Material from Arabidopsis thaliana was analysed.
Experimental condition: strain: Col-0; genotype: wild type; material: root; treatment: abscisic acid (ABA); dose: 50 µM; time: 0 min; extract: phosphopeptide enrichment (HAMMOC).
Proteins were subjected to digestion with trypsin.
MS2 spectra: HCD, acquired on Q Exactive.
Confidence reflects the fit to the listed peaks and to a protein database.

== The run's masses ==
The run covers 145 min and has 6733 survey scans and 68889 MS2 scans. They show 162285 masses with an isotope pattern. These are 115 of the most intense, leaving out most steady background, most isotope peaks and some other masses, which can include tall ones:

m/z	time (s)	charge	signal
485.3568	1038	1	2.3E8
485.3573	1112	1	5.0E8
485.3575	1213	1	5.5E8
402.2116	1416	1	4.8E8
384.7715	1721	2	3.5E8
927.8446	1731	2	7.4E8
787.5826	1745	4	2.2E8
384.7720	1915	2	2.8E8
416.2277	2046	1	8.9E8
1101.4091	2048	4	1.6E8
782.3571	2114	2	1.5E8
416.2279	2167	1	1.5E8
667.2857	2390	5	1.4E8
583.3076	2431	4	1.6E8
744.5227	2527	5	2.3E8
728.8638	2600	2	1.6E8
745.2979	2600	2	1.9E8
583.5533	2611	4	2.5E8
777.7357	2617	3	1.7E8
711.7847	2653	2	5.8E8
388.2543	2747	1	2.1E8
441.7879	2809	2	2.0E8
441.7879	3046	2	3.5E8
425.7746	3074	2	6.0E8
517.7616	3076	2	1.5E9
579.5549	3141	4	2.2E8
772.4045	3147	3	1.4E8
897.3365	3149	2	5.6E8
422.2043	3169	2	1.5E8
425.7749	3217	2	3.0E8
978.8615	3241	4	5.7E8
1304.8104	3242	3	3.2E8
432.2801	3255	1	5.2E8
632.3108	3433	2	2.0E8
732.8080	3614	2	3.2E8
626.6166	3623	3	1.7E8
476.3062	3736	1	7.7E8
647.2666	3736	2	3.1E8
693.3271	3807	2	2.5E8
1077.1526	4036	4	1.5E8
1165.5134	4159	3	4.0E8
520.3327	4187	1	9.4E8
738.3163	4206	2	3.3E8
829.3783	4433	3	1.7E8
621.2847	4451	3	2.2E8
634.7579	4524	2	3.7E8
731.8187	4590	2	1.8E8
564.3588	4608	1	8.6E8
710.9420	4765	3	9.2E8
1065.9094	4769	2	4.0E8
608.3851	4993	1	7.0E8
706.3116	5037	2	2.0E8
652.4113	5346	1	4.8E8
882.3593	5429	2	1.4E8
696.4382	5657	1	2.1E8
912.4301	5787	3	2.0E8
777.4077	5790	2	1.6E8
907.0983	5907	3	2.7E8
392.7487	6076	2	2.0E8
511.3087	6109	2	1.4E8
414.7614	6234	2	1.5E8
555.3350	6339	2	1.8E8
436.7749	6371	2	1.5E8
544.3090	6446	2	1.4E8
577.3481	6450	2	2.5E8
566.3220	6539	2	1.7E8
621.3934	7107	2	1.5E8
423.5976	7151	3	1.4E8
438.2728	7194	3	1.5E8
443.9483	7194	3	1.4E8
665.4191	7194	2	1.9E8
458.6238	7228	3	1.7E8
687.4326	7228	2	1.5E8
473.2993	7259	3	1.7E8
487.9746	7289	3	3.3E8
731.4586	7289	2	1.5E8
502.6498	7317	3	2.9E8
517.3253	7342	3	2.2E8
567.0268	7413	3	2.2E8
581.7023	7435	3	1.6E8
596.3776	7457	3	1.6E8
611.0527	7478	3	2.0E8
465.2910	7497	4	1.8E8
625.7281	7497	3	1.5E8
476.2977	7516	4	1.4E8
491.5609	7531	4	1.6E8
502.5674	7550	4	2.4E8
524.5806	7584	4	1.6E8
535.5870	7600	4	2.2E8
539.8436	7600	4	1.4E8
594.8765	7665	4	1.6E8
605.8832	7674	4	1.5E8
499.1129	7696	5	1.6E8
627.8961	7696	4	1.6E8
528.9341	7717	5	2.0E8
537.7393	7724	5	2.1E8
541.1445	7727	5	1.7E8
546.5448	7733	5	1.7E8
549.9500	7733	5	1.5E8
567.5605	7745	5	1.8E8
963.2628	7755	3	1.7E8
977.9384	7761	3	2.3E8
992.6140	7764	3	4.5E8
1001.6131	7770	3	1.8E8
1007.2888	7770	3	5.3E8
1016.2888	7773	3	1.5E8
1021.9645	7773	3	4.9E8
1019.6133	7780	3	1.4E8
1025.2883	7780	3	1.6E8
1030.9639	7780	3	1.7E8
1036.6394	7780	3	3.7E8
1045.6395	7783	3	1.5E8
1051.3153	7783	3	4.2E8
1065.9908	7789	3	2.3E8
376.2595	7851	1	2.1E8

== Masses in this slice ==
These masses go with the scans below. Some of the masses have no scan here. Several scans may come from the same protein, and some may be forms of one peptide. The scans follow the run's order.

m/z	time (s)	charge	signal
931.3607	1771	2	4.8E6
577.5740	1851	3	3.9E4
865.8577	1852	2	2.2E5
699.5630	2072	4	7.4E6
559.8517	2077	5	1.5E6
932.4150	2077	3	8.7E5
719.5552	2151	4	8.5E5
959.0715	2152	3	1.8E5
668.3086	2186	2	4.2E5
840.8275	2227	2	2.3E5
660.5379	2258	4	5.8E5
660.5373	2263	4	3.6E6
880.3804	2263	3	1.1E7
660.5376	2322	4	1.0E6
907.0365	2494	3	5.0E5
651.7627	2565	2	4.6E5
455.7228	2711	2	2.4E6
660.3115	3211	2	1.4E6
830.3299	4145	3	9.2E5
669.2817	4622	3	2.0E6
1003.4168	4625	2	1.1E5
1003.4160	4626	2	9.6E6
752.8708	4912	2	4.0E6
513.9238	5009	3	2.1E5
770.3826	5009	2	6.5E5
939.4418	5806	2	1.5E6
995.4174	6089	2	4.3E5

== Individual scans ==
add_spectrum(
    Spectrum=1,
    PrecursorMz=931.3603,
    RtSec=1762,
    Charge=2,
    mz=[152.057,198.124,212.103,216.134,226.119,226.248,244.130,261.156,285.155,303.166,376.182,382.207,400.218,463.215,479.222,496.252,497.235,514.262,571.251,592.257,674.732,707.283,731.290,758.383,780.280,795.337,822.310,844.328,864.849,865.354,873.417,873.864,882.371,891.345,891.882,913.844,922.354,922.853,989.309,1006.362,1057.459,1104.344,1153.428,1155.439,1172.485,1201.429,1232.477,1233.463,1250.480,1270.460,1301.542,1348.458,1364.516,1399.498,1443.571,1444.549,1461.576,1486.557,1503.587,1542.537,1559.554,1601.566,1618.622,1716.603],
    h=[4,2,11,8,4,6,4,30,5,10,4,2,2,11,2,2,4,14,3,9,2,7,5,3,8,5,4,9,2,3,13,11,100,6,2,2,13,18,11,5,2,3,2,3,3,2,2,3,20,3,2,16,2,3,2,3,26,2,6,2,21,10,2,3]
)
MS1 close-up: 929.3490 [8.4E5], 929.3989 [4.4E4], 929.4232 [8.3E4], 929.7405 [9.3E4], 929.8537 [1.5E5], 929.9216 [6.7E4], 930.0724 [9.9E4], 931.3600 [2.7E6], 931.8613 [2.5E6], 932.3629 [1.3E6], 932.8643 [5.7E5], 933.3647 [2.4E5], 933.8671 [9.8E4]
Explained peaks: 261.156 y2 +NK; 376.182 y3 +D; 463.215 y4 +S; 592.257 y5 +E; 707.283 y6 +D; 822.310 y7 +D; 989.309 y8 +S[+79.9663]; 1104.344 y9 +D; 1348.458 y11 +PF; 674.732 y11++; 1559.554 y13 +PN; 780.280 y13++; 844.328 y14++ +K; 303.166 b3 +SSK; 400.218 b4 +P; 514.262 b5 +N; 758.383 b7 +PF; 873.417 b8 +D; 1155.439 b10 +S[+79.9663]D; 1270.460 b11 +D; 1399.498 b12 +E; 1601.566 b14 +SD; 244.130 y2-NH3; 1006.362 y9-H3PO4; 1153.428 y10-H3PO4; 1250.480 y11-H3PO4; 1364.516 y12-H3PO4; 1461.576 y13-H3PO4; 1542.537 y13-NH3; 731.290 y13-H3PO4++; 795.337 y14-H3PO4++; 285.155 b3-H2O; 382.207 b4-H2O; 496.252 b5-H2O; 497.235 b5-NH3; 1057.459 b10-H3PO4; 1172.485 b11-H3PO4; 1503.587 b14-H3PO4; 882.371 p-H3PO4++; 922.354 p-H2O++; 922.853 p-NH3++; 198.124 int SK-H2O; 212.103 int PN; 216.134 int SK; 571.251 int PNPFD
Rank 1: SSKPNPFDS[+79.9663]DDESDNK (0.99)

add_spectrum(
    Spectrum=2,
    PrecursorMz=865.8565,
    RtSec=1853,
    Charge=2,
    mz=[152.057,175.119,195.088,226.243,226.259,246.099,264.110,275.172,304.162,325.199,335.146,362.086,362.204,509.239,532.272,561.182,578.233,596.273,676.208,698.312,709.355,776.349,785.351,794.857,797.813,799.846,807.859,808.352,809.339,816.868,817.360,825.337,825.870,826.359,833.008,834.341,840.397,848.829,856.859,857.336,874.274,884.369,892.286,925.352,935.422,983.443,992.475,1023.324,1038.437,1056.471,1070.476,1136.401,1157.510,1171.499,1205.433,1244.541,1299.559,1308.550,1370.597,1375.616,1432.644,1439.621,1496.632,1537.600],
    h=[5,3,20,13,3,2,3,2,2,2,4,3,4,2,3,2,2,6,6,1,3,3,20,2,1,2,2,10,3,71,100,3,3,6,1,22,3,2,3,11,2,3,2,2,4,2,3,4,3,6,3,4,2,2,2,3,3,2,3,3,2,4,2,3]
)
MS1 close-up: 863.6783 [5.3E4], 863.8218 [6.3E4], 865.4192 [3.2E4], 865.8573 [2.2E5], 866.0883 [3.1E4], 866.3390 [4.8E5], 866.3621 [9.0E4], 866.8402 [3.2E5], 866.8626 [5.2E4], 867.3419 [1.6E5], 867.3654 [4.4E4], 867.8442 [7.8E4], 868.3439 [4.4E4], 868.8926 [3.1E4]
Explained peaks: 175.119 y1 +R; 304.162 y2 +E; 935.422 y7; 1308.550 y10 +EED; 325.199 b3-H3PO4; 698.312 b6-H3PO4; 816.868 p-H3PO4++; 856.859 p-H2O++; 857.336 p-NH3++
Rank 1: RVS[+79.9663]EEDIQTC[+57.0215]EER (0.90)

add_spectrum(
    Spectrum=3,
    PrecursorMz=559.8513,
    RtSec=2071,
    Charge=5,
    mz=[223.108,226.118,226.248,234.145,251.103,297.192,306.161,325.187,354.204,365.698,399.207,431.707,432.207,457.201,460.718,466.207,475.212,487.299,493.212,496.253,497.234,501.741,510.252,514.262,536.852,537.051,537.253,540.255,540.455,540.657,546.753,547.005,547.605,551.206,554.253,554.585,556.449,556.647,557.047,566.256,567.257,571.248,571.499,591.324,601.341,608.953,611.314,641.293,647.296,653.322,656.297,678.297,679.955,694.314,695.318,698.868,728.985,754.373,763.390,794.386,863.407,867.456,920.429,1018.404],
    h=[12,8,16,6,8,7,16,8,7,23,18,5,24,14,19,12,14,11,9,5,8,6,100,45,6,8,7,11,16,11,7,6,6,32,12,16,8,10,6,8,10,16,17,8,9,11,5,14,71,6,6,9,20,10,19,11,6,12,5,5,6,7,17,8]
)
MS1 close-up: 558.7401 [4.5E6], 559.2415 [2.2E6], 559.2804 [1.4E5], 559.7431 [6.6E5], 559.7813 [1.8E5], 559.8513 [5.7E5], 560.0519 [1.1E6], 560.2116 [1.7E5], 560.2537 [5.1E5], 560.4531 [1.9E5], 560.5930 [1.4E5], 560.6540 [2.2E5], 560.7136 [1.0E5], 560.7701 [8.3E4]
Explained peaks: 487.299 y4; 601.341 y5 +N; 698.868 y12++; 763.390 y13++ +E; 547.605 y14+++ +D; 679.955 y17+++ +DS[+79.9663]D; 514.262 b5; 611.314 b6 +P; 306.161 b6++; 496.253 b5-H2O; 497.234 b5-NH3; 540.255 p-H3PO4^5; 556.449 p-NH3^5; 325.187 int LNP; 571.248 int PNPFD; 540.455 p-H3PO4^5 13C; 540.657 p-H3PO4^5 13C2; 556.647 p-NH3^5 13C
Rank 1: SSKPNPFDS[+79.9663]DDESDNKHTLNPSKR (0.85)

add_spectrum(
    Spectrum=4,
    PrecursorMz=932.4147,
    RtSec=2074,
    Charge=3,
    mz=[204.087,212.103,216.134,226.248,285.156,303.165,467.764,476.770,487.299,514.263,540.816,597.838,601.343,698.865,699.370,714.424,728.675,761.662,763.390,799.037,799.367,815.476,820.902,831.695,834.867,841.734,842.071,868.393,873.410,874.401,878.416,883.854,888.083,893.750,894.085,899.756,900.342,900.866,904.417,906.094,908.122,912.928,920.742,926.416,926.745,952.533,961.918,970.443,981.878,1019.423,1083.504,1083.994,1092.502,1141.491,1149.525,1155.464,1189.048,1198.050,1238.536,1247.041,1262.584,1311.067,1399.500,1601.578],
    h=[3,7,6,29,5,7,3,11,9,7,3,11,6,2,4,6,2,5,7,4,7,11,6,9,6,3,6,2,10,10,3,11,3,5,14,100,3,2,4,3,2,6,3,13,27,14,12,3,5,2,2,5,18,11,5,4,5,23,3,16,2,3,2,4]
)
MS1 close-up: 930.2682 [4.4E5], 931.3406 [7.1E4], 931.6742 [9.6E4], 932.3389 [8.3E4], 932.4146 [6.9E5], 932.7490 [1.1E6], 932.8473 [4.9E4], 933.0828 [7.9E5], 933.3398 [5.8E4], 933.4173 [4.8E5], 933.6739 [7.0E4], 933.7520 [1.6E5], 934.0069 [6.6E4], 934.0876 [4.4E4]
Same neutral mass as scan 3, in a different charge state and at about the same time. Shared peaks include that scan's b5, y4, y5, y12++ and y13++.
Explained peaks: 487.299 y4; 601.343 y5 +N; 714.424 y6 +L; 815.476 y7 +T; 952.533 y8 +H; 476.770 y8++; 540.816 y9++ +K; 597.838 y10++ +N; 698.865 y12++ +SD; 763.390 y13++ +E; 820.902 y14++ +D; 878.416 y15++ +D; 961.918 y16++ +S[+79.9663]; 1019.423 y17++ +D; 1141.491 y19++ +PF; 1247.041 y21++ +PN; 831.695 y21+++; 303.165 b3 +SSK; 514.263 b5 +PN; 873.410 b8 +PFD; 1399.500 b12; 1601.578 b14 +SD; 1311.067 b23++; 467.764 y8-H2O++; 912.928 y16-H3PO4++; 970.443 y17-H3PO4++; 1092.502 y19-H3PO4++; 1149.525 y20-H3PO4++; 1198.050 y21-H3PO4++; 1238.536 y21-NH3++; 285.156 b3-H2O; 981.878 b17-H2O++; 899.756 p-H3PO4+++; 926.416 p-H2O+++; 926.745 p-NH3+++; 212.103 int PN; 216.134 int SK
Rank 1: SSKPNPFDS[+79.9663]DDESDNKHTLNPSKR (0.99)

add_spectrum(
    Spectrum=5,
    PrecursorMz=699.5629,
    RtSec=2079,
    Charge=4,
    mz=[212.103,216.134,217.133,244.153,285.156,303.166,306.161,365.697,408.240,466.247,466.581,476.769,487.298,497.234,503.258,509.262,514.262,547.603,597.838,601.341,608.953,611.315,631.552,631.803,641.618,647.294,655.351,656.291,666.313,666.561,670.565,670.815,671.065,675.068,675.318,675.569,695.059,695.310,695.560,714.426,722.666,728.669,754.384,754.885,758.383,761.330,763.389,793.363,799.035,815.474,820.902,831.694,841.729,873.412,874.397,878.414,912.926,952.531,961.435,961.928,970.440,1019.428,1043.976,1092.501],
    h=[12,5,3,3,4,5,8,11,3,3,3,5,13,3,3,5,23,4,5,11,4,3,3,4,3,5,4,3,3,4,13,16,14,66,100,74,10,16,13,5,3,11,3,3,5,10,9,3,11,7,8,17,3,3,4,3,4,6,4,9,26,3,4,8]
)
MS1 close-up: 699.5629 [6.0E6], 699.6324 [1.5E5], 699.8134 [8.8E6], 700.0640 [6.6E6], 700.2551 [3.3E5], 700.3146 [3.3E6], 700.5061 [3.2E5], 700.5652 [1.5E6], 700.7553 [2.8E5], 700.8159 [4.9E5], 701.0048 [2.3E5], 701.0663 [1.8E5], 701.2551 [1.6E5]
Same neutral mass as scan 4, in a different charge state and at about the same time. Recurring here: scan 4's y7, y8, y8++, y10++, y13++, y14++, y15++ and y17++.
Explained peaks: 487.298 y4; 244.153 y4++; 601.341 y5 +N; 714.426 y6 +L; 815.474 y7 +T; 408.240 y7++; 952.531 y8 +H; 476.769 y8++; 597.838 y10++ +NK; 655.351 y11++ +D; 466.247 y12+++ +S; 763.389 y13++ +E; 509.262 y13+++; 820.902 y14++ +D; 547.603 y14+++; 878.414 y15++ +D; 641.618 y16+++ +S[+79.9663]; 1019.428 y17++ +D; 761.330 y19+++ +PF; 874.397 y22+++ +KPN; 303.166 b3 +SSK; 514.262 b5 +PN; 611.315 b6 +P; 306.161 b6++; 758.383 b7 +F; 873.412 b8 +D; 754.384 y13-H2O++; 912.926 y16-H3PO4++; 970.440 y17-H3PO4++; 1043.976 y18-H3PO4++; 1092.501 y19-H3PO4++; 285.156 b3-H2O; 497.234 b5-NH3; 675.068 p-H3PO4++++; 695.059 p-H2O++++; 695.310 p-NH3++++; 212.103 int PN; 216.134 int SK; 466.581 y12+++ 13C; 675.318 p-H3PO4++++ 13C; 675.569 p-H3PO4++++ 13C2; 695.560 p-NH3++++ 13C; 754.885 y13-H2O++ 13C
Rank 1: SSKPNPFDS[+79.9663]DDESDNKHTLNPSKR (0.98)

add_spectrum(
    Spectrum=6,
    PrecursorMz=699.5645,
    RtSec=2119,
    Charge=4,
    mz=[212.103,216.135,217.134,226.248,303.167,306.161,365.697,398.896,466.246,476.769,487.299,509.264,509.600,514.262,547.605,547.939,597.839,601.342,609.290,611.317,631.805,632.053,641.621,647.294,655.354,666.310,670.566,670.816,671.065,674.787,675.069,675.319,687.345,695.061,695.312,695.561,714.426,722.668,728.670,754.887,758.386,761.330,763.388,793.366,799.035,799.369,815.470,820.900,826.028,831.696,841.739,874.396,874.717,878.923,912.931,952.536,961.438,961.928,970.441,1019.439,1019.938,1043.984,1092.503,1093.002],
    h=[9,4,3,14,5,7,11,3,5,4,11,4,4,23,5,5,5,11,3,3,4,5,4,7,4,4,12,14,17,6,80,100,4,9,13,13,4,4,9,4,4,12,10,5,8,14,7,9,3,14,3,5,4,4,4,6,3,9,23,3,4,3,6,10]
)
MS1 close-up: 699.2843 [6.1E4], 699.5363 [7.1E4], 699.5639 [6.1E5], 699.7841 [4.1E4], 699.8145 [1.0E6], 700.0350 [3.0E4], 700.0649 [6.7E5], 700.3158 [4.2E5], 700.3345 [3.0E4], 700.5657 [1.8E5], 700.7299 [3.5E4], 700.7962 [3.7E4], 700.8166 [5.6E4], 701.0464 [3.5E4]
Same precursor as scan 5. Recurring here: that scan's y13++, y13+++, y14++, y14+++, y16+++, y17++, y19+++ and y22+++.
Explained peaks: 487.299 y4; 601.342 y5 +N; 714.426 y6 +L; 815.470 y7 +T; 952.536 y8 +H; 476.769 y8++; 597.839 y10++ +NK; 398.896 y10+++; 655.354 y11++ +D; 466.246 y12+++ +S; 763.388 y13++ +E; 509.264 y13+++; 820.900 y14++ +D; 547.605 y14+++; 961.928 y16++ +S[+79.9663]D; 641.621 y16+++; 1019.439 y17++ +D; 761.330 y19+++ +PF; 831.696 y21+++ +PN; 874.396 y22+++ +K; 303.167 b3 +SSK; 514.262 b5 +PN; 611.317 b6 +P; 306.161 b6++; 758.386 b7 +F; 754.887 y13-NH3++; 912.931 y16-H3PO4++; 970.441 y17-H3PO4++; 1043.984 y18-H3PO4++; 1092.503 y19-H3PO4++; 675.069 p-H3PO4++++; 695.061 p-H2O++++; 695.312 p-NH3++++; 212.103 int PN; 216.135 int SK; 509.600 y13+++ 13C; 547.939 y14+++ 13C; 675.319 p-H3PO4++++ 13C; 695.561 p-NH3++++ 13C; 1019.938 y17++ 13C; 1093.002 y19-H3PO4++ 13C
Rank 1: SSKPNPFDS[+79.9663]DDESDNKHTLNPSKR (0.98)

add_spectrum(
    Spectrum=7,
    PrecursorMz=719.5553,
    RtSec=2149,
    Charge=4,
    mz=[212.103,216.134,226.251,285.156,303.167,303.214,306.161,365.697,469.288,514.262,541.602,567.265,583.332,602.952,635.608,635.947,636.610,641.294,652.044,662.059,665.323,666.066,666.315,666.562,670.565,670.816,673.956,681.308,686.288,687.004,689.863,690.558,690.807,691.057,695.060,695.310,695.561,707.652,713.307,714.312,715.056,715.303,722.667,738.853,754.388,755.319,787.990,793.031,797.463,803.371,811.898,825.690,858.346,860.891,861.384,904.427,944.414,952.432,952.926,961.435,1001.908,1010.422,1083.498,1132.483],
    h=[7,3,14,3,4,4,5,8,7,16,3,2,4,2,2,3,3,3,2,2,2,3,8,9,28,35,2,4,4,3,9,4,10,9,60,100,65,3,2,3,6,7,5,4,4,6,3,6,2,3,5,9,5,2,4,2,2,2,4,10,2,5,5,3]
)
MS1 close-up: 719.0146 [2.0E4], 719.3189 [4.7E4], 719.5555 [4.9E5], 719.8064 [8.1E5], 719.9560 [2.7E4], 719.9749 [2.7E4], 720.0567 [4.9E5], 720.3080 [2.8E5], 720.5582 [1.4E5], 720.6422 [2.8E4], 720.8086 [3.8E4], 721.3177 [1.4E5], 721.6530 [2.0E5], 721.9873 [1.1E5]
Against scan 6, the neutral mass is about 79.96 Da heavier. Recurring here: that scan's b3, b5 and b6++. Moved by the same mass, divided by the ion's charge: that scan's y4 to 567.265, y5 to 681.308, y13++ to 803.371, y14++ to 860.891, y16++ to 1001.908.
Explained peaks: 303.214 y2 +KR; 567.265 y4 +PS[+79.9663]; 681.308 y5 +N; 738.853 y12++; 803.371 y13++ +E; 860.891 y14++ +D; 1001.908 y16++ +S[+79.9663]D; 787.990 y19+++ +PFD; 303.167 b3 +SSK; 514.262 b5 +PN; 306.161 b6++ +P; 858.346 b22+++; 469.288 y4-H3PO4; 583.332 y5-H3PO4; 797.463 y7-H3PO4; 689.863 y12-H3PO4++; 754.388 y13-H3PO4++; 811.898 y14-H3PO4++; 1010.422 y17-H3PO4++; 1132.483 y19-H3PO4++; 285.156 b3-H2O; 695.060 p-H3PO4++++; 715.056 p-H2O++++; 715.303 p-NH3++++; 695.310 p-H3PO4++++ 13C; 695.561 p-H3PO4++++ 13C2
Rank 1: SSKPNPFDS[+79.9663]DDESDNKHTLNPS[+79.9663]KR (0.99)

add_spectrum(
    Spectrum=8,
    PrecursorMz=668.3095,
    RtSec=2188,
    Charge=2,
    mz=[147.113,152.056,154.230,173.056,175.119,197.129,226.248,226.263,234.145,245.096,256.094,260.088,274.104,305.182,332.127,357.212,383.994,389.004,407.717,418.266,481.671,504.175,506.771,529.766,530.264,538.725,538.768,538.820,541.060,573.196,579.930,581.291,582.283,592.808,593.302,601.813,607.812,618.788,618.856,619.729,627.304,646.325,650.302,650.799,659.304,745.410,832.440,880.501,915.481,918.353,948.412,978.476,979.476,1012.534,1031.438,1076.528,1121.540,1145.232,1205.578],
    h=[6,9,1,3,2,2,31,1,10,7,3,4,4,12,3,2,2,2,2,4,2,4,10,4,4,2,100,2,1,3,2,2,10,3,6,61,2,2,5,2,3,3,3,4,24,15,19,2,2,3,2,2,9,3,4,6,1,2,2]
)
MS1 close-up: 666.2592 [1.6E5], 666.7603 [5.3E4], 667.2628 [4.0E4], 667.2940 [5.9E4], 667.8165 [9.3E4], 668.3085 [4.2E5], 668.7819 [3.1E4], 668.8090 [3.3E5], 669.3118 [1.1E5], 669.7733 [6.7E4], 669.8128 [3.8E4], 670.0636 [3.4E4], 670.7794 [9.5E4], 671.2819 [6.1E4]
Explained peaks: 147.113 y1 +K; 234.145 y2 +S; 305.182 y3 +A; 418.266 y4 +I; 745.410 y7 +PTE; 832.440 y8 +S; 979.476 y9 +M[+15.9949]; 1076.528 y10 +P; 538.768 y10++; 582.283 y11++ +S; 173.056 b2 +N[+0.9840]G; 260.088 b3 +S; 504.175 b5 +PM[+15.9949]; 918.353 b9; 1031.438 b10 +I; 407.717 y8-H2O++; 915.481 y9-CH4SO; 1012.534 y10-CH4SO; 506.771 y10-CH4SO++; 529.766 y10-H2O++; 573.196 b6-H2O; 659.304 p-H2O++; 245.096 int PM[+15.9949]; 332.127 int SPM[+15.9949]; 530.264 y10-H2O++ 13C
Rank 1: N[+0.9840]GSPM[+15.9949]SPTEIASK (0.98)

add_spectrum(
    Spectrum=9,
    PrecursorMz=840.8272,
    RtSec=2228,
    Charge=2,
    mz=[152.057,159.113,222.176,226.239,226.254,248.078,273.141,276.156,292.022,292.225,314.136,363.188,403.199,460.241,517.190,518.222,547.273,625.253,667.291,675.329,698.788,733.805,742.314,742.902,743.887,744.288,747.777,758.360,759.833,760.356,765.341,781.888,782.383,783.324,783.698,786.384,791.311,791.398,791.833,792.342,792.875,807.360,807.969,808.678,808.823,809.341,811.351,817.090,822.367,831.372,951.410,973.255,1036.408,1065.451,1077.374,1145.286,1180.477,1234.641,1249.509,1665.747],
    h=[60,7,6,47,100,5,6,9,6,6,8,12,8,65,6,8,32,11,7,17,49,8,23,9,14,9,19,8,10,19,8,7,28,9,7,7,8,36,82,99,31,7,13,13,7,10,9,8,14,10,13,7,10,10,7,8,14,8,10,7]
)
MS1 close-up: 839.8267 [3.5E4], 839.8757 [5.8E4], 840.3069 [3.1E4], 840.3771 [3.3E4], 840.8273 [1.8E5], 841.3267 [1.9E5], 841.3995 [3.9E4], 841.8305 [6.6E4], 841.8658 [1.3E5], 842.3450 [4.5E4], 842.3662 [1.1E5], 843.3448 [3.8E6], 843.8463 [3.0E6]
Explained peaks: 276.156 y2 +EK; 363.188 y3 +S; 460.241 y4 +P; 547.273 y5 +S; 675.329 y6 +Q; 822.367 y7 +M[+15.9949]; 951.410 y8 +E; 1065.451 y9 +N; 1180.477 y10 +D; 747.777 y12++ +FS[+79.9663]; 1249.509 y11-H3PO4; 625.253 y11-H3PO4++; 698.788 y12-H3PO4++; 403.199 b4-H3PO4; 518.222 b5-H3PO4; 1036.408 b9-H3PO4; 159.113 a2; 791.833 p-H3PO4++; 808.823 p-CH4SO++; 314.136 int PSE; 792.342 p-H3PO4++ 13C
Rank 1: VSFS[+79.9663]DNEM[+15.9949]QSPSEK (0.99)

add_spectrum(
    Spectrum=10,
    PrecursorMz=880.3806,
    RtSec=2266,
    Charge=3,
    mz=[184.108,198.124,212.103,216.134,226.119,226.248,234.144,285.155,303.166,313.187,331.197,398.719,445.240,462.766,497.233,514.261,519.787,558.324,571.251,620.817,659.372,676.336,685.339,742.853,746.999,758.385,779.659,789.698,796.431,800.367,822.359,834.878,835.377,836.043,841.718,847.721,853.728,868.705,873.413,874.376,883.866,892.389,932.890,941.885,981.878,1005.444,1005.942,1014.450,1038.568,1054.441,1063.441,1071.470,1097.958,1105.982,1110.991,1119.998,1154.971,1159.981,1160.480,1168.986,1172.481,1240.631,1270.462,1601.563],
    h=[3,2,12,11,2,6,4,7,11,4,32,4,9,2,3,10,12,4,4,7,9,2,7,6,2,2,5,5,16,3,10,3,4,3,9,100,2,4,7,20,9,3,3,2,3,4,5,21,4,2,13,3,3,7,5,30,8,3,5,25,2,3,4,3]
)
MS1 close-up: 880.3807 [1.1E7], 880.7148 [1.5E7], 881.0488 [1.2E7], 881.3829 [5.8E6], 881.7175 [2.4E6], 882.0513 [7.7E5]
Against scan 3, the neutral mass is about 156.10 Da lighter. Shared peaks include scan 3's b5. Shifted by that mass, divided by the ion's charge: scan 3's y4 to 331.197 (y3 here), y5 to 445.240 (y4 here), y12++ to 620.817 (y11++ here), y13++ to 685.339 (y12++ here).
Explained peaks: 234.144 y2 +SK; 331.197 y3 +P; 445.240 y4 +N; 558.324 y5 +L; 659.372 y6 +T; 796.431 y7 +H; 398.719 y7++; 462.766 y8++ +K; 1038.568 y9 +N; 519.787 y9++; 1240.631 y11 +SD; 620.817 y11++; 685.339 y12++ +E; 742.853 y13++ +D; 800.367 y14++ +D; 883.866 y15++ +S[+79.9663]; 1063.441 y18++ +PFD; 1168.986 y20++ +PN; 779.659 y20+++; 822.359 y21+++ +K; 303.166 b3 +SSK; 514.261 b5 +PN; 758.385 b7 +PF; 873.413 b8 +D; 1270.462 b11 +S[+79.9663]DD; 1601.563 b14 +ESD; 1097.958 b19++; 1154.971 b20++ +N; 216.134 y2-H2O; 313.187 y3-H2O; 676.336 y12-H2O++; 834.878 y15-H3PO4++; 892.389 y16-H3PO4++; 1014.450 y18-H3PO4++; 1054.441 y18-H2O++; 1071.470 y19-H3PO4++; 1119.998 y20-H3PO4++; 1159.981 y20-H2O++; 1160.480 y20-NH3++; 285.155 b3-H2O; 497.233 b5-NH3; 1172.481 b11-H3PO4; 981.878 b17-H2O++; 1105.982 b20-H3PO4++; 847.721 p-H3PO4+++; 874.376 p-H2O+++; 184.108 int PN-CO; 212.103 int PN; 571.251 int PNPFD; 835.377 y15-H3PO4++ 13C
Rank 1: SSKPNPFDS[+79.9663]DDESDNKHTLNPSK (0.99)

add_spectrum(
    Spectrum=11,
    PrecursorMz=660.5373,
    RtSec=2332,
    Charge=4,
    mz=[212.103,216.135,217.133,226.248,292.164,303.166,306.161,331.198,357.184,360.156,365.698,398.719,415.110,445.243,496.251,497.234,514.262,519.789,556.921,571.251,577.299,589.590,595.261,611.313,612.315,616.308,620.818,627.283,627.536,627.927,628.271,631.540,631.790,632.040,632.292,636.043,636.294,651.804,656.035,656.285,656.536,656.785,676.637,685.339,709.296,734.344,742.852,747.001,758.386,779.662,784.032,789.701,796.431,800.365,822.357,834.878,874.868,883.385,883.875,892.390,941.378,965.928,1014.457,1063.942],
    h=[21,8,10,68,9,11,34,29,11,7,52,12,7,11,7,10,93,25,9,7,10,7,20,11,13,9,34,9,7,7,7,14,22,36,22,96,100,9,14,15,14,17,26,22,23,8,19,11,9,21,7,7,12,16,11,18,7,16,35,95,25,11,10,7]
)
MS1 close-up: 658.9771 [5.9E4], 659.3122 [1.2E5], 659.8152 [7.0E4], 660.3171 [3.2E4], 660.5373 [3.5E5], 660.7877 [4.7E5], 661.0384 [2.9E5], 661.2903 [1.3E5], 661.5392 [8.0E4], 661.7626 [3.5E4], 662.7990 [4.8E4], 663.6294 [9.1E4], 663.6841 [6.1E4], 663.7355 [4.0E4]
The same neutral mass as scan 10, at another charge. Shared peaks include that scan's y7++, y9++, y11++, y12++, y13++, y14++, y20+++ and y21+++.
Explained peaks: 331.198 y3 +PSK; 445.243 y4 +N; 796.431 y7 +HTL; 398.719 y7++; 519.789 y9++ +NK; 577.299 y10++ +D; 620.818 y11++ +S; 685.339 y12++ +E; 742.852 y13++ +D; 800.365 y14++ +D; 941.378 y16++ +DS[+79.9663]; 627.927 y16+++; 709.296 y18+++ +PF; 779.662 y20+++ +PN; 822.357 y21+++ +K; 303.166 b3 +SSK; 514.262 b5 +PN; 611.313 b6 +P; 306.161 b6++; 758.386 b7 +F; 216.135 y2-H2O; 734.344 y13-NH3++; 834.878 y15-H3PO4++; 874.868 y15-H2O++; 892.390 y16-H3PO4++; 965.928 y17-H3PO4++; 1014.457 y18-H3PO4++; 496.251 b5-H2O; 497.234 b5-NH3; 636.043 p-H3PO4++++; 656.035 p-H2O++++; 656.285 p-NH3++++; 212.103 int PN; 360.156 int PFD; 571.251 int PNPFD; 636.294 p-H3PO4++++ 13C; 656.536 p-NH3++++ 13C; 656.785 p-NH3++++ 13C2
Rank 1: SSKPNPFDS[+79.9663]DDESDNKHTLNPSK (0.99)

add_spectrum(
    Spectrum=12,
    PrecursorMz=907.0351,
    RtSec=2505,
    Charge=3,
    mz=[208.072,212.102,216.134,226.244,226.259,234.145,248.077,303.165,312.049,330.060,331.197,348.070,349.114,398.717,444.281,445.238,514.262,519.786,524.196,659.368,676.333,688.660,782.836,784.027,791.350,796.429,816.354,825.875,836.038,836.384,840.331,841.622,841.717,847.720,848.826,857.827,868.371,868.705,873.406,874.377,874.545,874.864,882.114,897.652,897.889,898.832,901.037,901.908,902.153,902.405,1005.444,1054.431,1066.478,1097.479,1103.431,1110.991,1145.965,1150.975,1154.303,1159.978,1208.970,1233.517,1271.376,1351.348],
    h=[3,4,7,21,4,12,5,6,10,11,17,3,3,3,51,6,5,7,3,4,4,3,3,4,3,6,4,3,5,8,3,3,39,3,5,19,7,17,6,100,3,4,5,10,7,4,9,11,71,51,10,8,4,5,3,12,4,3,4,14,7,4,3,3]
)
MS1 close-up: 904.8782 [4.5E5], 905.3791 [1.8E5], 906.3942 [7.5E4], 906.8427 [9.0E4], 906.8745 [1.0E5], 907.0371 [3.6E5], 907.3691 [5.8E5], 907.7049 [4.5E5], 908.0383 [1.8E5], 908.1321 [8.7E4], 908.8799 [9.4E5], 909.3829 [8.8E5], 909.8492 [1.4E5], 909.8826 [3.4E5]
Against scan 11, the neutral mass is about 79.96 Da heavier. Shared peaks include scan 11's b3, b5, y3, y4, y7, y7++ and y9++. Shifted by that mass, divided by the ion's charge: that scan's y13++ to 782.836.
Explained peaks: 234.145 y2 +SK; 331.197 y3 +P; 445.238 y4 +N; 659.368 y6 +TL; 796.429 y7 +H; 398.717 y7++; 519.786 y9++ +NK; 782.836 y13++; 1103.431 y18++; 1208.970 y20++ +PN; 303.165 b3 +SSK; 514.262 b5 +PN; 873.406 b8 +PFD; 216.134 y2-H2O; 676.333 y12-H3PO4++; 791.350 y14-H3PO4++; 874.864 y15-H3PO4++; 1054.431 y18-H3PO4++; 1159.978 y20-H3PO4++; 1145.965 b20-H3PO4++; 874.377 p-H3PO4+++; 901.037 p-H2O+++
Rank 1: SSKPNPFDS[+79.9663]DDES[+79.9663]DNKHTLNPSK (0.99)

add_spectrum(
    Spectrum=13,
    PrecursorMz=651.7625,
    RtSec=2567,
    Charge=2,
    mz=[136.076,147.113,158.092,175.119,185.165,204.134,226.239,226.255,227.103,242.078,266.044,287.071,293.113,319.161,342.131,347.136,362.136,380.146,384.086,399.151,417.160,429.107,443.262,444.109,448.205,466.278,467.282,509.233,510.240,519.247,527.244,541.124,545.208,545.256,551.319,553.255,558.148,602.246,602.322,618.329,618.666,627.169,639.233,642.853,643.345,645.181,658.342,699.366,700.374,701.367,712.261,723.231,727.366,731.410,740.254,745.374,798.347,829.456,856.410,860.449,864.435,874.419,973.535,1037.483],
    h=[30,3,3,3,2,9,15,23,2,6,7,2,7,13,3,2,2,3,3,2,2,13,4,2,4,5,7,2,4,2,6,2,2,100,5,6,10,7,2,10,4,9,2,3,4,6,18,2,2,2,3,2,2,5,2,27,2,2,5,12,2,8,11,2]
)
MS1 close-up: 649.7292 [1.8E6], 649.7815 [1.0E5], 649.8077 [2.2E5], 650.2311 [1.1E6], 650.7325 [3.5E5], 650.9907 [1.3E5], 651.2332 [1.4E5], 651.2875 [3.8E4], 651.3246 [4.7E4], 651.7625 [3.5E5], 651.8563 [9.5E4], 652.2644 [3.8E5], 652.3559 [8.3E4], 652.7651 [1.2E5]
Explained peaks: 147.113 y1 +K; 204.134 y2 +G; 319.161 y3 +D; 448.205 y4 +E; 545.256 y5 +P; 658.342 y6 +L; 745.374 y7 +S; 874.419 y8 +E; 1037.483 y9 +Y; 519.247 y9++; 266.044 b2 +NC[+47.9847]; 429.107 b3 +Y; 558.148 b4 +E; 645.181 b5 +S; 527.244 y5-H2O; 727.366 y7-H2O; 856.410 y8-H2O; 510.240 y9-H2O++; 541.124 b4-NH3; 627.169 b5-H2O; 740.254 b6-H2O; 227.103 int PE; 293.113 int YE; 342.131 int PED; 362.136 int YES-H2O; 380.146 int YES; 399.151 int PEDG; 444.109 int C[+47.9847]YE; 136.076 Y immonium
Rank 1: NC[+47.9847]YESLPEDGK (0.90)

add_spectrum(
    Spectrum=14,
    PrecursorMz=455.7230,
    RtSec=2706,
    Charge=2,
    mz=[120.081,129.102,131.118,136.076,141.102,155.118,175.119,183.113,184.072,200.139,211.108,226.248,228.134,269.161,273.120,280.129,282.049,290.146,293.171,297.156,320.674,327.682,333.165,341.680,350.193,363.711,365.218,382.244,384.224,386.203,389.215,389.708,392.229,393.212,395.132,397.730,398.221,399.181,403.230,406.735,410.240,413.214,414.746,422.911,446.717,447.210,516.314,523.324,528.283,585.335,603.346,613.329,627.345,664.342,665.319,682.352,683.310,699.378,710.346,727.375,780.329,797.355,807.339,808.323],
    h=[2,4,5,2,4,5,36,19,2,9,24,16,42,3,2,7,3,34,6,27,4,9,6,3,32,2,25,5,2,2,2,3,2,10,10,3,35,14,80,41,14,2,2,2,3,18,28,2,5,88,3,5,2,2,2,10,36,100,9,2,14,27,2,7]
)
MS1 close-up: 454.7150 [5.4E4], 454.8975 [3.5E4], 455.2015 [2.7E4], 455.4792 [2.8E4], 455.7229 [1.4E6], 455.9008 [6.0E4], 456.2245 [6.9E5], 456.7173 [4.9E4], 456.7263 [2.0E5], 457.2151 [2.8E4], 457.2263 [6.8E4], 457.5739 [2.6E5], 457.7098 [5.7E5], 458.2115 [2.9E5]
Explained peaks: 175.119 y1 +R; 290.146 y2 +D; 403.230 y3 +I; 516.314 y4 +I; 683.310 y5 +S[+79.9663]; 797.355 y6 +N; 399.181 y6++; 228.134 b2 +LN; 395.132 b3 +S[+79.9663]; 273.120 y2-NH3; 386.203 y3-NH3; 585.335 y5-H3PO4; 293.171 y5-H3PO4++; 699.378 y6-H3PO4; 780.329 y6-NH3; 350.193 y6-H3PO4++; 211.108 b2-NH3; 297.156 b3-H3PO4; 410.240 b4-H3PO4; 523.324 b5-H3PO4; 200.139 a2; 406.735 p-H3PO4++; 446.717 p-H2O++; 447.210 p-NH3++; 282.049 int NS[+79.9663]
Rank 1: LNS[+79.9663]IIDR (0.99)

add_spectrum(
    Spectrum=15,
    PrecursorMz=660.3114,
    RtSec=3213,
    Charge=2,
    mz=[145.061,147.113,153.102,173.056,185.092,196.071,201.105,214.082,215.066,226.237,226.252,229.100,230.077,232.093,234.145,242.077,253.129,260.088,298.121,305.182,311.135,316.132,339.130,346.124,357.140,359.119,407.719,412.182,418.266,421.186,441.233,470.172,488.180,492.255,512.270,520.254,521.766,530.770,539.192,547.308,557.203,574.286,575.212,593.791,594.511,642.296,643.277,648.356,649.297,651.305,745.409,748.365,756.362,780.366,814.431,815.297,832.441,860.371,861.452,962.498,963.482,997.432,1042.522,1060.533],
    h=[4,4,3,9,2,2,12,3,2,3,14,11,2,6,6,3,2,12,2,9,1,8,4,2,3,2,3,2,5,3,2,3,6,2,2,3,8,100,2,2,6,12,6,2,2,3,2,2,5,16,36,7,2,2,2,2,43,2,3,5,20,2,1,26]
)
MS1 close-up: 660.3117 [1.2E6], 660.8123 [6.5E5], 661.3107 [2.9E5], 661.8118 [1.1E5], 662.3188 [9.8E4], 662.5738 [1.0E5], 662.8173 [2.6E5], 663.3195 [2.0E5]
Compared with scan 8, the neutral mass is about 16.00 Da lighter. The peaks in common include scan 8's b2, b3, y1, y2, y3, y4, y7 and y8. Moved by the same mass, divided by the ion's charge: scan 8's b5 to 488.180, y9 to 963.482, y10 to 1060.533, y10++ to 530.770, y11++ to 574.286.
Explained peaks: 147.113 y1 +K; 234.145 y2 +S; 305.182 y3 +A; 418.266 y4 +I; 547.308 y5 +E; 648.356 y6 +T; 745.409 y7 +P; 832.441 y8 +S; 963.482 y9 +M; 1060.533 y10 +P; 530.770 y10++; 574.286 y11++ +S; 173.056 b2 +N[+0.9840]G; 260.088 b3 +S; 357.140 b4 +P; 488.180 b5 +M; 575.212 b6 +S; 814.431 y8-H2O; 407.719 y8-H2O++; 1042.522 y10-H2O; 521.766 y10-H2O++; 593.791 y12-H2O++; 242.077 b3-H2O; 339.130 b4-H2O; 470.172 b5-H2O; 557.203 b6-H2O; 997.432 b10-H2O; 145.061 a2; 232.093 a3; 651.305 p-H2O++; 185.092 int SP; 201.105 int PM-CO; 229.100 int PM; 298.121 int SPM-H2O; 316.132 int SPM; 441.233 int PTEI; 512.270 int PTEIA; 643.277 int PMSPTE
Rank 1: N[+0.9840]GSPMSPTEIASK (0.99)

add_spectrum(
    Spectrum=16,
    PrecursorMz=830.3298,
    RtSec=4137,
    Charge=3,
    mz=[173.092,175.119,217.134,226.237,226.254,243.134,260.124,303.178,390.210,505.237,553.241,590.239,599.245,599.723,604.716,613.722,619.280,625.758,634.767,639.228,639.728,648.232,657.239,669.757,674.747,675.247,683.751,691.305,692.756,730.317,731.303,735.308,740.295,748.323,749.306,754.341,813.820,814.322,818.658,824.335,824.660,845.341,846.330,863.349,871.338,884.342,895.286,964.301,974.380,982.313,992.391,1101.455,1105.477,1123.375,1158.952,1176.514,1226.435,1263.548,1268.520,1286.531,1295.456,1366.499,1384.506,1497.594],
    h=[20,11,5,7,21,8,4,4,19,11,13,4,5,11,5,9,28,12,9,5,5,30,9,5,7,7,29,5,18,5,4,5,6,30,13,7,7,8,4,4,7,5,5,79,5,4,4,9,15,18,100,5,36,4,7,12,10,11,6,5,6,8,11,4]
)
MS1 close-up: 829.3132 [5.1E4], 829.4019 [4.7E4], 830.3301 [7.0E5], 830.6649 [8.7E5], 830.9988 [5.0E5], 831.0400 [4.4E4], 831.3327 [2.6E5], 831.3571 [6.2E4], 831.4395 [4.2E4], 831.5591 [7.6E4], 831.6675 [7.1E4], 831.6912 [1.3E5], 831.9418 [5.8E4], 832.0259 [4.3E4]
Explained peaks: 175.119 y1 +R; 303.178 y2 +Q; 390.210 y3 +S; 505.237 y4 +D; 619.280 y5 +N; 748.323 y6 +E; 863.349 y7 +D; 992.391 y8 +E; 1105.477 y9 +L; 553.241 y9++; 1176.514 y10 +A; 1263.548 y11 +S; 754.341 y13++ +PF; 1158.952 y20++; 173.092 b2 +TA; 260.124 b3 +S; 895.286 b8; 982.313 b9 +S; 1226.435 b11 +PF; 613.722 b11++; 657.239 b12++ +S; 1384.506 b13 +A; 692.756 b13++; 1497.594 b14 +L; 749.306 b14++; 813.820 b15++ +E; 871.338 b16++ +D; 730.317 y6-H2O; 731.303 y6-NH3; 845.341 y7-H2O; 846.330 y7-NH3; 974.380 y8-H2O; 884.342 b9-H3PO4; 964.301 b9-H2O; 604.716 b11-H2O++; 1295.456 b12-H2O; 648.232 b12-H2O++; 1286.531 b13-H3PO4; 1366.499 b13-H2O; 683.751 b13-H2O++; 740.295 b14-H2O++; 824.335 p-H2O+++; 824.660 p-NH3+++; 243.134 int LE; 814.322 b15++ 13C
Rank 1: TASSS[+79.9663]DHESPFSALEDENDSQR (0.50); or TASS[+79.9663]SDHESPFSALEDENDSQR (0.40); or TAS[+79.9663]SSDHESPFSALEDENDSQR (0.05); or TASSSDHES[+79.9663]PFSALEDENDSQR (0.05)
Positional isomers that this scan does not fully resolve.

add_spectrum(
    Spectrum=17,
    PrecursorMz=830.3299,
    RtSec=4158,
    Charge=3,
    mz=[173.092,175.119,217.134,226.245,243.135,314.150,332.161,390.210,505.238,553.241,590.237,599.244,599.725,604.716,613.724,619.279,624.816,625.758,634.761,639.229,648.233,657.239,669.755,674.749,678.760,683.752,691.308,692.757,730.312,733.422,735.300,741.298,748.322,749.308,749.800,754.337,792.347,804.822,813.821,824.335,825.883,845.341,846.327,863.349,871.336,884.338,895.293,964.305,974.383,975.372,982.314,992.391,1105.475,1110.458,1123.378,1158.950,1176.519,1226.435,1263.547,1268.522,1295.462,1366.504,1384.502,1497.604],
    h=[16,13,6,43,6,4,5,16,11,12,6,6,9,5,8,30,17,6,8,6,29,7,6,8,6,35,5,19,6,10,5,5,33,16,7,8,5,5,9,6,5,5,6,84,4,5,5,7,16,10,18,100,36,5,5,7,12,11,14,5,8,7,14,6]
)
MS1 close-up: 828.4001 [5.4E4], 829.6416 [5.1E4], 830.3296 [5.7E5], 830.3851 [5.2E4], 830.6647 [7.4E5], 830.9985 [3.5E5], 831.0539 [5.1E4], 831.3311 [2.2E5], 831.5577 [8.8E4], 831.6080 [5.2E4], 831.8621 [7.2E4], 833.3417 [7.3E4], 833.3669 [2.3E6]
Explained peaks: 175.119 y1 +R; 390.210 y3 +SQ; 505.238 y4 +D; 619.279 y5 +N; 748.322 y6 +E; 863.349 y7 +D; 992.391 y8 +E; 1105.475 y9 +L; 553.241 y9++; 1176.519 y10 +A; 1263.547 y11 +S; 754.337 y13++ +PF; 1158.950 y20++; 173.092 b2 +TA; 982.314 b9; 1226.435 b11 +PF; 613.724 b11++; 657.239 b12++ +S; 1384.502 b13 +A; 692.757 b13++; 813.821 b15++ +LE; 871.336 b16++ +D; 730.312 y6-H2O; 845.341 y7-H2O; 846.327 y7-NH3; 974.383 y8-H2O; 975.372 y8-NH3; 884.338 b9-H3PO4; 964.305 b9-H2O; 604.716 b11-H2O++; 1295.462 b12-H2O; 648.233 b12-H2O++; 1366.504 b13-H2O; 683.752 b13-H2O++; 804.822 b15-H2O++; 243.135 int LE; 314.150 int SPF-H2O; 332.161 int SPF
Rank 1: TASSS[+79.9663]DHESPFSALEDENDSQR (0.30); or TASS[+79.9663]SDHESPFSALEDENDSQR (0.30); or TAS[+79.9663]SSDHESPFSALEDENDSQR (0.30); or TASSSDHES[+79.9663]PFSALEDENDSQR (0.05)
Positional isomers that this scan does not fully resolve.

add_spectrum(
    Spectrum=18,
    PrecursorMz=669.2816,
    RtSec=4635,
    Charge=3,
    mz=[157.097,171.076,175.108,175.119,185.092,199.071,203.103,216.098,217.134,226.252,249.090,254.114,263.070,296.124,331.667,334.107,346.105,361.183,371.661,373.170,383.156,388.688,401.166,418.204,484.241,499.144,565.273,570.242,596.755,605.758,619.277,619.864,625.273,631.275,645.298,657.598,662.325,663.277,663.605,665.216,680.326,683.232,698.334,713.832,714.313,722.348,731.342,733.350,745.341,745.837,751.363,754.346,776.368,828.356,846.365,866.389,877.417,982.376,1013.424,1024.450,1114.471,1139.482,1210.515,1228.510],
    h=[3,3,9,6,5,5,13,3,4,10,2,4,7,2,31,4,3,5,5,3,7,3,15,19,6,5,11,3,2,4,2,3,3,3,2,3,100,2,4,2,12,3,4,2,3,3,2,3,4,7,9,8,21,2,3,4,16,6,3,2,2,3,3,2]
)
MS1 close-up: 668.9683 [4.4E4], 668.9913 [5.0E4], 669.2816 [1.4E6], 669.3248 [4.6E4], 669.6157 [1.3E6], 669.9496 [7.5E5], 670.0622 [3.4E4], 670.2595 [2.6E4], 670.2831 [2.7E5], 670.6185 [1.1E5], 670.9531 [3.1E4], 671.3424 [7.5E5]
Explained peaks: 175.119 y1 +R; 361.183 y3 +GE; 418.204 y4 +G; 565.273 y5 +F; 662.325 y6 +P; 331.667 y6++; 776.368 y7 +N; 388.688 y7++; 877.417 y8 +T; 1024.450 y9 +M[+15.9949]; 1139.482 y10 +D; 570.242 y10++; 1210.515 y11 +A; 605.758 y11++; 754.346 y14++ +PSL; 203.103 b2 +TT; 499.144 b4 +S[+79.9663]E; 683.232 b6 +PS; 982.376 b9 +LAD; 645.298 y6-NH3; 596.755 y11-H2O++; 722.348 y14-CH4SO++; 745.341 y14-H2O++; 745.837 y14-NH3++; 185.092 b2-H2O; 401.166 b4-H3PO4; 665.216 b6-H2O; 698.334 b7-H3PO4; 175.108 a2; 663.277 p-H2O+++; 663.605 p-NH3+++; 216.098 int TN; 249.090 int M[+15.9949]T; 263.070 int DM[+15.9949]; 334.107 int ADM[+15.9949]; 484.241 int PSLAD; 631.275 int PSLADM[+15.9949]
Rank 1: TTS[+79.9663]EPSLADM[+15.9949]TNPFGGER (0.85); or TT[+79.9663]SEPSLADM[+15.9949]TNPFGGER (0.05)
Positional isomers that this scan does not fully resolve.

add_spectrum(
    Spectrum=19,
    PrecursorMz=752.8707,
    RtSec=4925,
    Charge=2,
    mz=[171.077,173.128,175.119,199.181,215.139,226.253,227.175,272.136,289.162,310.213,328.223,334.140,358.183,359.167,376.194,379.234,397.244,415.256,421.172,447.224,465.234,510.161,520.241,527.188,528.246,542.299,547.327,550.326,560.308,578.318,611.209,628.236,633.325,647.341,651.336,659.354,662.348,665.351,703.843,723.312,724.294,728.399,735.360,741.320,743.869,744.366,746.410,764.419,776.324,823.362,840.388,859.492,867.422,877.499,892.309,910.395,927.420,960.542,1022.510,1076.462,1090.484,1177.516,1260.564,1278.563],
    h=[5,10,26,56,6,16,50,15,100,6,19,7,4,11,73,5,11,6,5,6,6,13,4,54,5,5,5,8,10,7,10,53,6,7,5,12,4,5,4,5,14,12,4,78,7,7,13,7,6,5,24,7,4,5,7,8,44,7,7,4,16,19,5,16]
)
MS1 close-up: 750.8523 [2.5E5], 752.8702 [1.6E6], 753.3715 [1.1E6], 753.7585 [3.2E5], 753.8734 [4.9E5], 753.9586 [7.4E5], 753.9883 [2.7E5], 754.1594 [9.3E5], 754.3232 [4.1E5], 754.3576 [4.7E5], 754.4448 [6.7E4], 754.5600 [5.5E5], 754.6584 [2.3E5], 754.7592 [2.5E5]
Explained peaks: 175.119 y1 +R; 289.162 y2 +N; 376.194 y3 +S; 527.188 y4 +C[+47.9847]; 628.236 y5 +T; 741.320 y6 +L; 840.388 y7 +V; 927.420 y8 +S; 1090.484 y9 +Y; 1177.516 y10 +S; 1278.563 y11 +T; 227.175 b2 +LL; 328.223 b3 +T; 415.256 b4 +S; 578.318 b5 +Y; 665.351 b6 +S; 764.419 b7 +V; 877.499 b8 +L; 272.136 y2-NH3; 358.183 y3-H2O; 359.167 y3-NH3; 510.161 y4-NH3; 611.209 y5-NH3; 723.312 y6-H2O; 724.294 y6-NH3; 823.362 y7-NH3; 910.395 y8-NH3; 1260.564 y11-H2O; 310.213 b3-H2O; 397.244 b4-H2O; 560.308 b5-H2O; 647.341 b6-H2O; 746.410 b7-H2O; 859.492 b8-H2O; 960.542 b9-H2O; 199.181 a2; 550.326 a5; 743.869 p-H2O++; 215.139 int LT; 465.234 int LTSY; 744.366 p-H2O++ 13C
Rank 1: LLTSYSVLTC[+47.9847]SNR (0.90)

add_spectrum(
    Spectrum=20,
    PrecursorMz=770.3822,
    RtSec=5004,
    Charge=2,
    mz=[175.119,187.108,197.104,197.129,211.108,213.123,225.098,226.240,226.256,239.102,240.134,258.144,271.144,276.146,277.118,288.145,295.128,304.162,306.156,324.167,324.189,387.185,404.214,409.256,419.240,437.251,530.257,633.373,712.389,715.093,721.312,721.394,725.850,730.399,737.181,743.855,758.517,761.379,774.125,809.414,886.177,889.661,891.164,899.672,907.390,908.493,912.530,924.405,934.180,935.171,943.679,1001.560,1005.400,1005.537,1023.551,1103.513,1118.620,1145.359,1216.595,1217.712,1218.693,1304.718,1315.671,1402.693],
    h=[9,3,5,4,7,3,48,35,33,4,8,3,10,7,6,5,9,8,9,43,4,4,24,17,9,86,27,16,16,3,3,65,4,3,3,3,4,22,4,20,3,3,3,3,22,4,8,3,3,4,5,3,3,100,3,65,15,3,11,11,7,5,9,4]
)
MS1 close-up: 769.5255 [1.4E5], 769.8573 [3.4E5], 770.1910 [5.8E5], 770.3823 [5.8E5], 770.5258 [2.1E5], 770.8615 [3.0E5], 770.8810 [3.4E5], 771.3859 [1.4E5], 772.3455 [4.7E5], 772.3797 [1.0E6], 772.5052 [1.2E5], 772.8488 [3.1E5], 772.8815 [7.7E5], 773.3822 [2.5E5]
Explained peaks: 175.119 y1 +R; 304.162 y2 +E; 530.257 y4 +PE; 907.390 y7 +PLS[+79.9663]; 1103.513 y9 +PV; 1216.595 y10 +I; 1315.671 y11 +V; 1402.693 y12 +S; 225.098 b2 +HS; 324.167 b3 +V; 437.251 b4 +I; 633.373 b6 +PV; 809.414 y7-H3PO4; 908.493 y8-H3PO4; 1005.537 y9-H3PO4; 1118.620 y10-H3PO4; 1304.718 y12-H3PO4; 306.156 b3-H2O; 419.240 b4-H2O; 912.530 b9-H3PO4; 197.104 a2; 409.256 a4; 721.394 p-H3PO4++; 761.379 p-H2O++; 187.108 int SV; 197.129 int PV
Rank 1: HSVIPVPLS[+79.9663]PEER (0.99)

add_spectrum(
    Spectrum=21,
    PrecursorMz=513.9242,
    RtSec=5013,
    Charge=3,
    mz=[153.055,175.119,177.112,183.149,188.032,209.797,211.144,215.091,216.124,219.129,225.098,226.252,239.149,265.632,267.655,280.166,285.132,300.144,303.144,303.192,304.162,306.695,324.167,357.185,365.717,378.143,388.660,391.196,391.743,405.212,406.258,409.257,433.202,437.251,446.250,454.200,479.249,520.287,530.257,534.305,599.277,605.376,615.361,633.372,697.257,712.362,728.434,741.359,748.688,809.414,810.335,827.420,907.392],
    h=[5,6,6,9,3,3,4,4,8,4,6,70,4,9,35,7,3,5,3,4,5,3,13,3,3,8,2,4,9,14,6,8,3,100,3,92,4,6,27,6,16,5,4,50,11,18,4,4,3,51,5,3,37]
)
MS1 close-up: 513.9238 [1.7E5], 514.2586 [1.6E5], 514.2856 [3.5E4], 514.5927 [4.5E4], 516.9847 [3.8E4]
The same neutral mass as scan 20, in a different charge state and at about the same time. Shared peaks include scan 20's b2, b3, b4, b6, y1, y2, y4 and y7.
Explained peaks: 175.119 y1 +R; 304.162 y2 +E; 433.202 y3 +E; 530.257 y4 +P; 265.632 y4++; 697.257 y5 +S[+79.9663]; 810.335 y6 +L; 907.392 y7 +P; 454.200 y7++; 225.098 b2 +HS; 324.167 b3 +V; 437.251 b4 +I; 219.129 b4++; 534.305 b5 +P; 267.655 b5++; 633.372 b6 +V; 365.717 b7++ +P; 599.277 y5-H3PO4; 300.144 y5-H3PO4++; 712.362 y6-H3PO4; 809.414 y7-H3PO4; 405.212 y7-H3PO4++; 615.361 b6-H2O; 409.257 a4; 605.376 a6; 183.149 int IP-CO; 211.144 int IP; 378.143 int PLS[+79.9663]
Rank 1: HSVIPVPLS[+79.9663]PEER (0.99)

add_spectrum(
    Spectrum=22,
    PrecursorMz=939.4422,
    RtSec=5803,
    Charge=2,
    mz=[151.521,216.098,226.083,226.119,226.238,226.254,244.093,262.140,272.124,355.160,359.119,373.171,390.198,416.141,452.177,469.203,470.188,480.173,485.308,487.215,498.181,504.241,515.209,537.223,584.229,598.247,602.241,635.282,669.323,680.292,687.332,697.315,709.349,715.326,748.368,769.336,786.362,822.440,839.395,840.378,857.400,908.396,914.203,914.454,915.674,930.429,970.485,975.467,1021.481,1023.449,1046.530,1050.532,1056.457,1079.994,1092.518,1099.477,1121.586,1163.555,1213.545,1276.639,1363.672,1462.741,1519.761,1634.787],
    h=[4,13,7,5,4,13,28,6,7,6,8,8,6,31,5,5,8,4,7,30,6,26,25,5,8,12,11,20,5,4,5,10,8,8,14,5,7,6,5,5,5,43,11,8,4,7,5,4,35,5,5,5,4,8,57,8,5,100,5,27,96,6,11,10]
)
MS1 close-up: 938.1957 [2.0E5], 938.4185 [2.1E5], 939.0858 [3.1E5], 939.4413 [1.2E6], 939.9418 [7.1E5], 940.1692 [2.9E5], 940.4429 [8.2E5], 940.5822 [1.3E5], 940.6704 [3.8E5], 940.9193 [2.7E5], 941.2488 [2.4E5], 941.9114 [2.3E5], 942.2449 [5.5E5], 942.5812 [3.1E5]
Explained peaks: 262.140 y2 +DK; 390.198 y3 +Q; 504.241 y4 +N; 635.282 y5 +M; 748.368 y6 +L; 908.396 y7 +C[+57.0215]; 1021.481 y8 +L; 1092.518 y9 +A; 1163.555 y10 +A; 1276.639 y11 +I; 1363.672 y12 +S; 1462.741 y13 +V; 1519.761 y14 +G; 1634.787 y15 +D; 244.093 b2 +NE; 359.119 b3 +D; 416.141 b4 +G; 515.209 b5 +V; 602.241 b6 +S; 715.326 b7 +I; 786.362 b8 +A; 857.400 b9 +A; 970.485 b10 +L; 373.171 y3-NH3; 487.215 y4-NH3; 226.083 b2-H2O; 498.181 b5-NH3; 584.229 b6-H2O; 697.315 b7-H2O; 769.336 b8-NH3; 839.395 b9-H2O; 840.378 b9-NH3; 216.098 a2; 687.332 a7; 930.429 p-H2O++; 272.124 int DGV
Rank 1: NEDGVSIAALC[+57.0215]LMNQDK (0.99)

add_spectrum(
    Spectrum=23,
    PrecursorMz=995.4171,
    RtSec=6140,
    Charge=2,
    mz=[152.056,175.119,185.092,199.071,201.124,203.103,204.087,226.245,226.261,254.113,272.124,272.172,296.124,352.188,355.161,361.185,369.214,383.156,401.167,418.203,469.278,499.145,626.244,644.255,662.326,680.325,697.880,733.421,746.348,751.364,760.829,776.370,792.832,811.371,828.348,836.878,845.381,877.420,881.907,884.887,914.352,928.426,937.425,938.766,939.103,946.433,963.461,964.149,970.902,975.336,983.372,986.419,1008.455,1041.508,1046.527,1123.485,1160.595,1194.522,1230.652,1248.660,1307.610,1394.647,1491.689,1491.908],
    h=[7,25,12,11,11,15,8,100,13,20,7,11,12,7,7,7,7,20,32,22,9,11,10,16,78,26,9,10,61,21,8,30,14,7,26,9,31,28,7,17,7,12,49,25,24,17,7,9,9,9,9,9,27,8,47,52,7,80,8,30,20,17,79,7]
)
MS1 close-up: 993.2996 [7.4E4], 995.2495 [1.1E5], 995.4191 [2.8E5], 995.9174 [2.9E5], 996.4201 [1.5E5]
Relative to scan 18, this peptide measures about 16.00 Da lighter. Shared peaks include scan 18's b2, b4, y1, y3, y4, y6, y7 and y8. Shifted by that mass, divided by the ion's charge: that scan's y9 to 1008.455, y10 to 1123.485, y11 to 1194.522, y14++ to 746.348.
Explained peaks: 175.119 y1 +R; 361.185 y3 +GE; 418.203 y4 +G; 662.326 y6 +PF; 776.370 y7 +N; 877.420 y8 +T; 1008.455 y9 +M; 1123.485 y10 +D; 1194.522 y11 +A; 1307.610 y12 +L; 1394.647 y13 +S; 1491.689 y14 +P; 746.348 y14++; 203.103 b2 +TT; 499.145 b4 +S[+79.9663]E; 845.381 y16-H3PO4++; 185.092 b2-H2O; 272.124 b3-H3PO4; 401.167 b4-H3PO4; 946.433 p-H3PO4++; 986.419 p-H2O++; 201.124 int SL; 369.214 int PSLA
Rank 1: TTS[+79.9663]EPSLADMTNPFGGER (0.95)

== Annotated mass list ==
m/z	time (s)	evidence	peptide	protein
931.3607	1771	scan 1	SSKPNPFDS[+79.9663]DDESDNK	SNAP33
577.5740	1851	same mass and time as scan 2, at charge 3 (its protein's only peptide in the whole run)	RVS[+79.9663]EEDIQTC[+57.0215]EER	At2g40290 (rests on one peptide)
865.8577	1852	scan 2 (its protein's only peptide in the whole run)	RVS[+79.9663]EEDIQTC[+57.0215]EER	At2g40290 (rests on one peptide)
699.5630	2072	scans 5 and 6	SSKPNPFDS[+79.9663]DDESDNKHTLNPSKR	SNAP33
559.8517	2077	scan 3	SSKPNPFDS[+79.9663]DDESDNKHTLNPSKR	SNAP33
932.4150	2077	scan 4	SSKPNPFDS[+79.9663]DDESDNKHTLNPSKR	SNAP33
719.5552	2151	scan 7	SSKPNPFDS[+79.9663]DDESDNKHTLNPS[+79.9663]KR	SNAP33
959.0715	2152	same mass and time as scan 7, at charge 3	SSKPNPFDS[+79.9663]DDESDNKHTLNPS[+79.9663]KR	SNAP33
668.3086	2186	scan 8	N[+0.9840]GSPM[+15.9949]SPTEIASK	OMT1
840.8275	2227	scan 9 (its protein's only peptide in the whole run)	VSFS[+79.9663]DNEM[+15.9949]QSPSEK	FPP3 (rests on one peptide)
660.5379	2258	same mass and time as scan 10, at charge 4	SSKPNPFDS[+79.9663]DDESDNKHTLNPSK	SNAP33
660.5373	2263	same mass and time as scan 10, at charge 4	SSKPNPFDS[+79.9663]DDESDNKHTLNPSK	SNAP33
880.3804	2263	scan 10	SSKPNPFDS[+79.9663]DDESDNKHTLNPSK	SNAP33
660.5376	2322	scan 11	SSKPNPFDS[+79.9663]DDESDNKHTLNPSK	SNAP33
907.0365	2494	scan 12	SSKPNPFDS[+79.9663]DDES[+79.9663]DNKHTLNPSK	SNAP33
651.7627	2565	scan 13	NC[+47.9847]YESLPEDGK	OMT1
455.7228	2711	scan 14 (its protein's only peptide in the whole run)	LNS[+79.9663]IIDR	Uncharacterized protein (F4K1C7) (rests on one peptide)
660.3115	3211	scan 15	N[+0.9840]GSPMSPTEIASK	OMT1
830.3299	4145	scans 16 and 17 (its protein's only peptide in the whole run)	TASSS[+79.9663]DHESPFSALEDENDSQR (site uncertain)	EDR2L (rests on one peptide)
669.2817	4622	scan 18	TTS[+79.9663]EPSLADM[+15.9949]TNPFGGER (site uncertain)	SNAP33
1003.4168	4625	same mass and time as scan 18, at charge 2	TTS[+79.9663]EPSLADM[+15.9949]TNPFGGER (site uncertain)	SNAP33
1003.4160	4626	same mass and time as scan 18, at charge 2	TTS[+79.9663]EPSLADM[+15.9949]TNPFGGER (site uncertain)	SNAP33
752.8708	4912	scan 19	LLTSYSVLTC[+47.9847]SNR	OMT1
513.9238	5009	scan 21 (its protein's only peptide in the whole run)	HSVIPVPLS[+79.9663]PEER	Uncharacterized protein (A0A178V786) (rests on one peptide)
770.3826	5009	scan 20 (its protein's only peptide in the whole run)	HSVIPVPLS[+79.9663]PEER	Uncharacterized protein (A0A178V786) (rests on one peptide)
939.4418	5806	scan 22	NEDGVSIAALC[+57.0215]LMNQDK	OMT1
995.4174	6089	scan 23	TTS[+79.9663]EPSLADMTNPFGGER	SNAP33

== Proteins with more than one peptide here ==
- Scans 1, 3, 4, 5, 6, 7, 10, 11, 12, 18 and 23: 4 peptides of SNAP25 homologous protein SNAP33 (SNAP33, Q9S7P9). These scans cover residues 21-62 of its 300 residues.
- Scans 8, 13, 15, 19 and 22: 4 peptides of Flavone 3'-O-methyltransferase 1 (OMT1, Q9FK25). These scans cover residues 51-63, 81-93, 116-132 and 280-290 of its 363 residues.